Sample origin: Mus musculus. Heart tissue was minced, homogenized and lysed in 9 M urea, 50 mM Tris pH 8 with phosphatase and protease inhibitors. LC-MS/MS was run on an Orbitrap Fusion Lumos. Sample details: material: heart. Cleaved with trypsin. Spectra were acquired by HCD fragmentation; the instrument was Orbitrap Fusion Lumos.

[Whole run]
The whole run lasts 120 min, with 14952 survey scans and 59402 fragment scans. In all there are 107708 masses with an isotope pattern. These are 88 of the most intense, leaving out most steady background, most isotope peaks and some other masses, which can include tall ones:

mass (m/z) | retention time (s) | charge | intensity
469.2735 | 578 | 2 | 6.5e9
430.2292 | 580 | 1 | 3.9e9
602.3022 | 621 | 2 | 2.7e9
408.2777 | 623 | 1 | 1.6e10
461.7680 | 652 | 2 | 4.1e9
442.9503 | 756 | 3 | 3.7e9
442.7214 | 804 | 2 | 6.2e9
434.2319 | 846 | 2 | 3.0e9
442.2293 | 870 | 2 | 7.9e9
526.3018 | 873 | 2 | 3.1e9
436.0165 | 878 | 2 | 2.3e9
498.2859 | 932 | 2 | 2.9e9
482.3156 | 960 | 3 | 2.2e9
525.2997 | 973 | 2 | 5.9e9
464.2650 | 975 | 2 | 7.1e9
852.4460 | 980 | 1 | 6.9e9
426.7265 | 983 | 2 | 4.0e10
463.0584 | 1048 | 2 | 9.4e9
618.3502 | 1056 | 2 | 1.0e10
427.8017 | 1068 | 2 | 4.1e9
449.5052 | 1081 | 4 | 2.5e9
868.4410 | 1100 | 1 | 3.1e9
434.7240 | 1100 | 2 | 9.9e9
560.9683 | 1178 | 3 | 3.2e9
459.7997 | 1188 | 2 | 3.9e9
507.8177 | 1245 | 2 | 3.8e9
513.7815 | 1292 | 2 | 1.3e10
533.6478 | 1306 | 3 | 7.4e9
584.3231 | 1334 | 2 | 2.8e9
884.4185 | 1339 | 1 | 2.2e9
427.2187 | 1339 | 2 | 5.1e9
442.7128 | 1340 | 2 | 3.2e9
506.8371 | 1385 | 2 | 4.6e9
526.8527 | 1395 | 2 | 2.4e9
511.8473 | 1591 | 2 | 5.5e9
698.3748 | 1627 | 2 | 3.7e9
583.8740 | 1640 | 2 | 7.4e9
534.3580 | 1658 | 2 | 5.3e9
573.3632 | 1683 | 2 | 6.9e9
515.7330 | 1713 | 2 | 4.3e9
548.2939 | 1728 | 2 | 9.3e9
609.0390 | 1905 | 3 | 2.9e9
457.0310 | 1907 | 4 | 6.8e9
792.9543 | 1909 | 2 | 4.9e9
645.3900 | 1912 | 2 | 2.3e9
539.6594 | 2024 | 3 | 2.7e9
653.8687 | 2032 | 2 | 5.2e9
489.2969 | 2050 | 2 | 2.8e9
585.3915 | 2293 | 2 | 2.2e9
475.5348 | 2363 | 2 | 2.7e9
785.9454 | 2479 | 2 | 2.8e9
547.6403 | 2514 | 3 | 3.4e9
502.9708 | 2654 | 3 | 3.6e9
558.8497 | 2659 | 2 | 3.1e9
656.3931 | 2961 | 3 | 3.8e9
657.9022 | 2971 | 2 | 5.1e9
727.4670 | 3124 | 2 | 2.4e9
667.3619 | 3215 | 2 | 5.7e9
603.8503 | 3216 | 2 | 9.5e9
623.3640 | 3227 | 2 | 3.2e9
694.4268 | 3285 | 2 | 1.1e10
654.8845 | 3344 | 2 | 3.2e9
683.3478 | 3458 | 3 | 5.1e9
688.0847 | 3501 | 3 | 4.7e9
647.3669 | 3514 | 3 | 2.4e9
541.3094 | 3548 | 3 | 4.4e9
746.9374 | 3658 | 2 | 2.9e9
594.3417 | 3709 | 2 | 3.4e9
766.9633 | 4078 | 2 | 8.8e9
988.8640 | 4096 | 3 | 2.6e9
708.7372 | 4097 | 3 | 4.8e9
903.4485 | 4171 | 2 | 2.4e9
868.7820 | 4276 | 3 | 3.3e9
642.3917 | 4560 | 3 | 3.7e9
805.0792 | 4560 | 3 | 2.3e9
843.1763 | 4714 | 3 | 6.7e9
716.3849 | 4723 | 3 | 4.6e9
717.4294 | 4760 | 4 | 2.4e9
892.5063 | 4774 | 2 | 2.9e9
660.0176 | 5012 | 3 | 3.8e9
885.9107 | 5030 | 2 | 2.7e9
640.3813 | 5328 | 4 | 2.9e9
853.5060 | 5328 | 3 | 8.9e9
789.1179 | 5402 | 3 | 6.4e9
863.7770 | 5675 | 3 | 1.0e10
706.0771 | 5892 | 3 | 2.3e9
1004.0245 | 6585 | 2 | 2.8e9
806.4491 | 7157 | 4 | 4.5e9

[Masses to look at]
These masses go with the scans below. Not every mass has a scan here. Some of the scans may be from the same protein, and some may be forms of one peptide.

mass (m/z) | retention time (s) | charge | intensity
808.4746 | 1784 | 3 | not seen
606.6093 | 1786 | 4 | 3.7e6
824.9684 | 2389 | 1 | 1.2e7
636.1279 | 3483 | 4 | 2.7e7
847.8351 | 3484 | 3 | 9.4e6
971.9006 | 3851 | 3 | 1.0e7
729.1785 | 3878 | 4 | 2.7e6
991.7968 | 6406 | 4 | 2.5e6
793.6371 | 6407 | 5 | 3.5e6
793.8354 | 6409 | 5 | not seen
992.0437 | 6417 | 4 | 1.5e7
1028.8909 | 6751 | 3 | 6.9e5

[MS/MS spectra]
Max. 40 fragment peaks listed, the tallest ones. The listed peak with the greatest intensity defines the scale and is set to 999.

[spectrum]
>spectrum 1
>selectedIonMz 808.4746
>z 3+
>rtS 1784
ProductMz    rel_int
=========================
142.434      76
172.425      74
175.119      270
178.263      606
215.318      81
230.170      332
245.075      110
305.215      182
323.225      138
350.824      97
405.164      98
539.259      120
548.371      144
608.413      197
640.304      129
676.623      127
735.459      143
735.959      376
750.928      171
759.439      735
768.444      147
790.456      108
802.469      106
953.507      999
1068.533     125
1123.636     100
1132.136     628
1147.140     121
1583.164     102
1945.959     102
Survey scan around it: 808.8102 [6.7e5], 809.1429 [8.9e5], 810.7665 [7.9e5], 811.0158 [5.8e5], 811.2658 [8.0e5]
Fragment assignments: 953.507 = y8 | 735.959 = b5(2+) | 175.119 = y1 | 305.215 = intact tag | 750.928 = y10(2+) | 640.304 = y5 | 1068.533 = y9 | 539.259 = y4 | 802.469 = parent-H2O(3+)
Best candidate: (+304.21)-K(+304.21)GEK(+304.21)N(+0.98)TIVTSYNR 0.99

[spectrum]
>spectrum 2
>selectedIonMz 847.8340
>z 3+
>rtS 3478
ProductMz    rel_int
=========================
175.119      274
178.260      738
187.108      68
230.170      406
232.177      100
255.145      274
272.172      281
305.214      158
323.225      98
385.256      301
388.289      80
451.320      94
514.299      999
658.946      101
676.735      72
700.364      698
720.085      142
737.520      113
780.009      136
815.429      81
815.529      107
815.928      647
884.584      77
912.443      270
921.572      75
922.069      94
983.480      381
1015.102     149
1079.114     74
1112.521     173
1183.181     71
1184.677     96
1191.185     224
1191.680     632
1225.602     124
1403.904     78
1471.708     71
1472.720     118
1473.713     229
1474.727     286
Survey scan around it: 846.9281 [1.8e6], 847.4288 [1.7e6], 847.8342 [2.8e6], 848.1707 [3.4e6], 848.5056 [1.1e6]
Fragment assignments: 514.299 = y4 | 700.364 = y6 | 983.480 = y9 | 385.256 = y3 | 272.172 = y2 | 175.119 = y1 | 255.145 = y2-NH3 | 912.443 = y8 | 1112.521 = y10 | 305.214 = intact tag | 780.009 = b5(2+) | 1225.602 = y11 | 737.520 = b1 | 815.529 = b6(2+) | 658.946 = b3(2+) | 922.069 = b8(2+) iso1 | 884.584 = b2 | 921.572 = b8(2+) | 1079.114 = b11(2+)
Best candidate: (+304.21)-K(+304.21)FK(+304.21)LEAPDADELPR 0.99

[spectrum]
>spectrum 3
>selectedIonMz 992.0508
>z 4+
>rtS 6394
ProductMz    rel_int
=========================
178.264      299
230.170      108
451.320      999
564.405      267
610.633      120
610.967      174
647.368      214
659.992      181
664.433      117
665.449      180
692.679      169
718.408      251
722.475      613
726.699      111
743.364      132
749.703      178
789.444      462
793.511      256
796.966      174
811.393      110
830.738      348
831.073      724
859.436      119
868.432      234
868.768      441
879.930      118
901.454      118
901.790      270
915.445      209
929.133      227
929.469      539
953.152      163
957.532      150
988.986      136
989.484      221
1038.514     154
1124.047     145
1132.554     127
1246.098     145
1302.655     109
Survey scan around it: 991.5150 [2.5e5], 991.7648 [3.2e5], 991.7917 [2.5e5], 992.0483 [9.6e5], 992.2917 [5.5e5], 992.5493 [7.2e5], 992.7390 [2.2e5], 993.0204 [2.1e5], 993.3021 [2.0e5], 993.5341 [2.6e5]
Fragment assignments: 451.320 = y1 | 831.073 = b20(3+) iso1 | 722.475 = y4 | 868.768 = b21(3+) iso1 | 830.738 = b20(3+) | 901.790 = b22(3+) iso1 | 564.405 = y2 | 793.511 = y5 | 868.432 = b21(3+) | 989.484 = b15(2+) iso1 | 915.445 = b14(2+) | 665.449 = y3 | 610.967 = b14(3+) iso1 | 692.679 = b16(3+) | 1038.514 = b16(2+) | 1124.047 = b18-NH3(2+) | 988.986 = b15(2+) | 1132.554 = b18(2+) | 610.633 = b14(3+) | 879.930 = b13(2+) | 901.454 = b22(3+) | 811.393 = b12(2+)
Best candidate: (+304.21)-NFTGRNDANPETHAFVTSPEIVTALAIAGTLK(+304.21) at M+1 0.90

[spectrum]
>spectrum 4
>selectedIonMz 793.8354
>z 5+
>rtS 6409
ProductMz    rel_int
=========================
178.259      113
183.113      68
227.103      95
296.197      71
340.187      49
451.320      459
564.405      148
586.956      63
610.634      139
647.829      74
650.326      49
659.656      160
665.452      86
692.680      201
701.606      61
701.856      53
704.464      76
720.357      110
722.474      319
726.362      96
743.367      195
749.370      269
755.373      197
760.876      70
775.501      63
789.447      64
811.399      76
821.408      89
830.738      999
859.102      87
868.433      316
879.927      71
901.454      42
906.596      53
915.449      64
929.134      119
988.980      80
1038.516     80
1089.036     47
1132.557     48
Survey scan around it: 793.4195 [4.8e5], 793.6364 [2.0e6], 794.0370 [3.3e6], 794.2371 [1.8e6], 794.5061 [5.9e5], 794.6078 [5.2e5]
Fragment assignments: 830.738 = b20(3+) | 451.320 = y1 | 722.474 = y4 | 868.433 = b21(3+) | 692.680 = b16(3+) | 755.373 = b18(3+) | 659.656 = b15(3+) | 564.405 = y2 | 610.634 = b14(3+) | 726.362 = b17(3+) | 227.103 = int PE | 665.452 = y3 | 1038.516 = b16(2+) | 988.980 = b15(2+) | 811.399 = b12(2+) | 704.464 = y4-H2O | 647.829 = b9(2+) | 879.927 = b13(2+) | 760.876 = b11(2+) | 915.449 = b14(2+) | 775.501 = y5-H2O | 586.956 = b13(3+) | 906.596 = y6 | 340.187 = int PEI | 1132.557 = b18(2+) | 1089.036 = b17(2+) | 901.454 = b22(3+)
Best candidate: (+304.21)-NFTGRNDANPETHAFVTSPEIVTALAIAGTLK(+304.21) at M+1 0.99

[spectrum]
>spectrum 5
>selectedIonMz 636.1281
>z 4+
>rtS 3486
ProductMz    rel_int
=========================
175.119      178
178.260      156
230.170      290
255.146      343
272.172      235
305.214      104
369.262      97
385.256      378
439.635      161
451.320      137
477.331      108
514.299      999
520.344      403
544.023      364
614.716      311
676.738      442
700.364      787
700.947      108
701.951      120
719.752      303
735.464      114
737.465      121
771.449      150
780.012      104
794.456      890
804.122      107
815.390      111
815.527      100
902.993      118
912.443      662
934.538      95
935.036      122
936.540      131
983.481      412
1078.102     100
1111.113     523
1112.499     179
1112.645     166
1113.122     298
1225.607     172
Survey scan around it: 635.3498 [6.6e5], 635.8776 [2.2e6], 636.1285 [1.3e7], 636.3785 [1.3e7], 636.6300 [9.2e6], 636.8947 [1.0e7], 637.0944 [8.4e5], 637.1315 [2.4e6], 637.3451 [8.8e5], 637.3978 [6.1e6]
Same neutral mass as scan 2, in a different charge state and at about the same time. Shared peaks include scan 2's y1, y2, y3, y4, y6, y8, y9 and y11.
Fragment assignments: 514.299 = y4 | 700.364 = y6 | 912.443 = y8 | 676.738 = b10(3+) | 983.481 = y9 | 520.344 = b5(3+) | 385.256 = y3 | 544.023 = b6(3+) | 255.146 = y2-NH3 | 614.716 = b8(3+) | 719.752 = b11(3+) | 272.172 = y2 | 175.119 = y1 | 1225.607 = y11 | 439.635 = b3(3+) | 902.993 = y13(2+) | 815.390 = y7 | 477.331 = b4(3+) | 780.012 = b5(2+) | 305.214 = intact tag | 815.527 = b6(2+) | 369.262 = b1(2+)
Best candidate: (+304.21)-K(+304.21)FK(+304.21)LEAPDADELPR 0.99

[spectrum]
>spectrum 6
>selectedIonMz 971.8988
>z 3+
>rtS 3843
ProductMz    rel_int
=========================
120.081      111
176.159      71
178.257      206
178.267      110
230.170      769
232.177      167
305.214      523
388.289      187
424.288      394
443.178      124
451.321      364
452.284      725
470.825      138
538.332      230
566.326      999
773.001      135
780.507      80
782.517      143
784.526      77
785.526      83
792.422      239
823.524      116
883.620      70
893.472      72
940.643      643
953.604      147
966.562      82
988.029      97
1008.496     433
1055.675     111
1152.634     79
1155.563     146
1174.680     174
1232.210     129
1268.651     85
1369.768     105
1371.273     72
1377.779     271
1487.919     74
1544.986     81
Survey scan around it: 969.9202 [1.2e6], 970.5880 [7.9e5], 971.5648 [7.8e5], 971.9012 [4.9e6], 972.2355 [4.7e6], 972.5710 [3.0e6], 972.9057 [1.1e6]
Fragment assignments: 566.326 = b2 | 452.284 = b1 | 940.643 = y3 | 305.214 = intact tag | 1008.496 = b6 | 424.288 = a1 | 451.321 = y1 | 792.422 = b4 | 538.332 = a2 | 1174.680 = y13(2+) | 953.604 = y9(2+) | 1155.563 = b7 | 470.825 = y3(2+) | 773.001 = y6(2+) | 443.178 = int PETD | 823.524 = y7(2+) | 120.081 = Imm-F | 1055.675 = y4 | 1268.651 = b8 | 1544.986 = y6 | 893.472 = b5 | 883.620 = y2
Best candidate: (+304.21)-FNPETDFLTGK(+304.21)DGK(+304.21)K(+304.21) 0.99

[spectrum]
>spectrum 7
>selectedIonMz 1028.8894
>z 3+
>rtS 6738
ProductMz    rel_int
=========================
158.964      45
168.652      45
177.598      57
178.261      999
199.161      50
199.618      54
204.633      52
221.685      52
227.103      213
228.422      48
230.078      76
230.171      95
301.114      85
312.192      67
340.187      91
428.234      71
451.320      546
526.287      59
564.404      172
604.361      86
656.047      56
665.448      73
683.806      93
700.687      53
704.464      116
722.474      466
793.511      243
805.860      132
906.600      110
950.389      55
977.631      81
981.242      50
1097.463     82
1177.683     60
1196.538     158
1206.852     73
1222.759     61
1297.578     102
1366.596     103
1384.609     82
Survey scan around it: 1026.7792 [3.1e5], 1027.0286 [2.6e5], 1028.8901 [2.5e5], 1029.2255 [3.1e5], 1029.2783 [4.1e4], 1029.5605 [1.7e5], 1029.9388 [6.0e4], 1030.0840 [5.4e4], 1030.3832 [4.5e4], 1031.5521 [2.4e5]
Fragment assignments: 451.320 = y1 | 722.474 = y4 | 793.511 = y5 | 227.103 = int PE | 564.404 = y2 | 1196.538 = b11 | 805.860 = b15(2+) | 704.464 = y4-H2O | 906.600 = y6 | 1366.596 = b13-H2O | 1297.578 = b12 | 683.806 = b13-H2O(2+) | 340.187 = int PEI | 301.114 = b3 | 1384.609 = b13 | 1097.463 = b10 | 977.631 = y7 | 230.078 = b2 | 665.448 = y3 | 950.389 = b9
Best candidate: NDANPETHAFVTSPEIVTALAIAGTLK(+304.21) 0.99

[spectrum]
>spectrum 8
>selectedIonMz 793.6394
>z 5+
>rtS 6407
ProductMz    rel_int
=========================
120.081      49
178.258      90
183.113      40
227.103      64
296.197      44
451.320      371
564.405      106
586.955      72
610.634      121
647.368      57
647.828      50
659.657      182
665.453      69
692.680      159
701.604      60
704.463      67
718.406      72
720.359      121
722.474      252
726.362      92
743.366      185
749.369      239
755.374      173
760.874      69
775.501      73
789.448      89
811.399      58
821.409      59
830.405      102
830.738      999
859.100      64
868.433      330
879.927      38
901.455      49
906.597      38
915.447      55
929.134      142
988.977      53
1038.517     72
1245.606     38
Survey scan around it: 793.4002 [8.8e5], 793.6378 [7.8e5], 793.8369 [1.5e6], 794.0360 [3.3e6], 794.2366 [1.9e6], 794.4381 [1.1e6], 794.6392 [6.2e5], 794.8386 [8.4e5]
Compared with scan 7, the neutral mass is about 879.51 Da heavier. Recurring here: that scan's y1, y2, y3, y4 and y6. Moved by the same mass, divided by the ion's charge: that scan's b15(2+) to 1245.606 (b20(2+) here).
Fragment assignments: 830.738 = b20(3+) | 451.320 = y1 | 868.433 = b21(3+) | 722.474 = y4 | 659.657 = b15(3+) | 755.374 = b18(3+) | 692.680 = b16(3+) | 610.634 = b14(3+) | 564.405 = y2 | 726.362 = b17(3+) | 775.501 = y5-H2O | 1038.517 = b16(2+) | 586.955 = b13(3+) | 665.453 = y3 | 760.874 = b11(2+) | 704.463 = y4-H2O | 227.103 = int PE | 811.399 = b12(2+) | 915.447 = b14(2+) | 988.977 = b15(2+) | 647.828 = b9(2+) | 901.455 = b22(3+) | 120.081 = Imm-F | 906.597 = y6 | 879.927 = b13(2+) | 1245.606 = b20(2+)
Best candidate: (+304.21)-NFTGRNDANPETHAFVTSPEIVTALAIAGTLK(+304.21) 0.99

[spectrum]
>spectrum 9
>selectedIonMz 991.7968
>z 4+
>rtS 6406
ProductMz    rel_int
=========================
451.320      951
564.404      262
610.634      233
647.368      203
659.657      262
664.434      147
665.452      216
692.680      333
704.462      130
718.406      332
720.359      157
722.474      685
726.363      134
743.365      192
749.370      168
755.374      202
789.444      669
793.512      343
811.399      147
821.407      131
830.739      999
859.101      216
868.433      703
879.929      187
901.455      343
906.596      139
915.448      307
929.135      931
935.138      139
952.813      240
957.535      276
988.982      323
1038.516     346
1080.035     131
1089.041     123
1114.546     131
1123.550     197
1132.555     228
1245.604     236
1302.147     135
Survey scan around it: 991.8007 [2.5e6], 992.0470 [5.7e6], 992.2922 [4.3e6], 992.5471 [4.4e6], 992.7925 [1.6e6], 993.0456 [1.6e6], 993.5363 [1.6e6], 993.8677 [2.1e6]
Same neutral mass as scan 8, in a different charge state and at about the same time. Shared peaks include that scan's b20(3+), b21(3+), b22(3+), y1, y2, y3, y4 and y6.
Fragment assignments: 830.739 = b20(3+) | 451.320 = y1 | 868.433 = b21(3+) | 722.474 = y4 | 1038.516 = b16(2+) | 901.455 = b22(3+) | 793.512 = y5 | 692.680 = b16(3+) | 988.982 = b15(2+) | 915.448 = b14(2+) | 659.657 = b15(3+) | 564.404 = y2 | 1245.604 = b20(2+) | 610.634 = b14(3+) | 1132.555 = b18(2+) | 665.452 = y3 | 755.374 = b18(3+) | 1123.550 = b18-H2O(2+) | 879.929 = b13(2+) | 811.399 = b12(2+) | 906.596 = y6 | 935.138 = b23(3+) | 1302.147 = b21(2+) | 726.363 = b17(3+) | 1080.035 = b17-H2O(2+) | 704.462 = y4-H2O | 1089.041 = b17(2+)
Best candidate: (+304.21)-NFTGRNDANPETHAFVTSPEIVTALAIAGTLK(+304.21) 0.99

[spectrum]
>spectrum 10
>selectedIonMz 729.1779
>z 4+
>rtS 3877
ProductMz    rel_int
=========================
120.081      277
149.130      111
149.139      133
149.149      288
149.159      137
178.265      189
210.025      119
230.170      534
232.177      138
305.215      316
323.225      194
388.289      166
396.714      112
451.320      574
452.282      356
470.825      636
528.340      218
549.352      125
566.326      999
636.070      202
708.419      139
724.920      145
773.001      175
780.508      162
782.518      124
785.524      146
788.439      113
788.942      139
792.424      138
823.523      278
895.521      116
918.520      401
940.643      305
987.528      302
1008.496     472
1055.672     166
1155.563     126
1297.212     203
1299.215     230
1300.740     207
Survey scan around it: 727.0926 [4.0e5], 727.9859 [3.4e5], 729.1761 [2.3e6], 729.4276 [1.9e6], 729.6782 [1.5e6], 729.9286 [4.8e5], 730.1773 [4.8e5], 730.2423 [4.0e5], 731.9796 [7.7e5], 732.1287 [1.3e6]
Same neutral mass as scan 6, in a different charge state. Recurring here: that scan's b6, b7, y1, y3, y3(2+), y4, y6(2+) and y7(2+).
Fragment assignments: 566.326 = b2 | 470.825 = y3(2+) | 451.320 = y1 | 1008.496 = b6 | 452.282 = b1 | 305.215 = intact tag | 940.643 = y3 | 987.528 = b12(2+) | 823.523 = y7(2+) | 120.081 = Imm-F | 528.340 = y4(2+) | 636.070 = y9(3+) | 773.001 = y6(2+) | 1055.672 = y4 | 724.920 = parent-NH3(4+) | 792.424 = b4 | 1155.563 = b7 | 549.352 = y7(3+)
Best candidate: (+304.21)-FNPETDFLTGK(+304.21)DGK(+304.21)K(+304.21) 0.99

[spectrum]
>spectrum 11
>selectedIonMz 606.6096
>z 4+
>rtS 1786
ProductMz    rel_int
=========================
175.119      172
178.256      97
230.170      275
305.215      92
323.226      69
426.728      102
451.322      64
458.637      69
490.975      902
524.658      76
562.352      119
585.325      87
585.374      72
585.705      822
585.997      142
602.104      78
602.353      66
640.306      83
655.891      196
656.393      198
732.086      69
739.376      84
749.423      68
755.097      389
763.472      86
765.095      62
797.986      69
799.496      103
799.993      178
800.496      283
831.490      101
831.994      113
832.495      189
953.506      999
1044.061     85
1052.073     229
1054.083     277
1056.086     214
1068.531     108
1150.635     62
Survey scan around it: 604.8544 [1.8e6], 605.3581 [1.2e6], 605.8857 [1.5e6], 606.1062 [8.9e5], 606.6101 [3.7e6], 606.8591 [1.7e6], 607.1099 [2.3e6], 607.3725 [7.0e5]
Same neutral mass as scan 1, at another charge and at about the same time. Recurring here: that scan's y1, y5, y8 and y9.
Fragment assignments: 953.506 = y8 | 490.975 = b5(3+) | 175.119 = y1 | 562.352 = b7(3+) | 1068.531 = y9 | 426.728 = y7(2+) | 305.215 = intact tag | 739.376 = y6 | 640.306 = y5 | 602.104 = parent-H2O(4+) | 524.658 = b6(3+) | 602.353 = parent-NH3(4+)
Best candidate: (+304.21)-K(+304.21)GEK(+304.21)N(+0.98)TIVTSYNR 0.98

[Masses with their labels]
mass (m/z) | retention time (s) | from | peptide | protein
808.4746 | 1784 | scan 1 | (+304.21)-K(+304.21)GEK(+304.21)N(+0.98)TIVTSYNR | Aco2
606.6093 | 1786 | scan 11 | (+304.21)-K(+304.21)GEK(+304.21)N(+0.98)TIVTSYNR | Aco2
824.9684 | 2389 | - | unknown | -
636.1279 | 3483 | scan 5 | (+304.21)-K(+304.21)FK(+304.21)LEAPDADELPR | Aco2
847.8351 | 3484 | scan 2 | (+304.21)-K(+304.21)FK(+304.21)LEAPDADELPR | Aco2
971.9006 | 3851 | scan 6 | (+304.21)-FNPETDFLTGK(+304.21)DGK(+304.21)K(+304.21) | Aco2
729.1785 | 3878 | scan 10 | (+304.21)-FNPETDFLTGK(+304.21)DGK(+304.21)K(+304.21) | Aco2
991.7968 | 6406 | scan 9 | (+304.21)-NFTGRNDANPETHAFVTSPEIVTALAIAGTLK(+304.21) | Aco2
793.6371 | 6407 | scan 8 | (+304.21)-NFTGRNDANPETHAFVTSPEIVTALAIAGTLK(+304.21) | Aco2
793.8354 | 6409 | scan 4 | (+304.21)-NFTGRNDANPETHAFVTSPEIVTALAIAGTLK(+304.21) at M+1 | Aco2
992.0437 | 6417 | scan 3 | (+304.21)-NFTGRNDANPETHAFVTSPEIVTALAIAGTLK(+304.21) at M+1 | Aco2
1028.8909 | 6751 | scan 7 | NDANPETHAFVTSPEIVTALAIAGTLK(+304.21) | Aco2

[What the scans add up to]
- Scans 1, 2, 3, 4, 5, 6, 7, 8, 9, 10 and 11: 5 peptides of Aconitate hydratase, mitochondrial (Aco2, Q99KI0). These scans cover residues 462-534 of its 780 residues.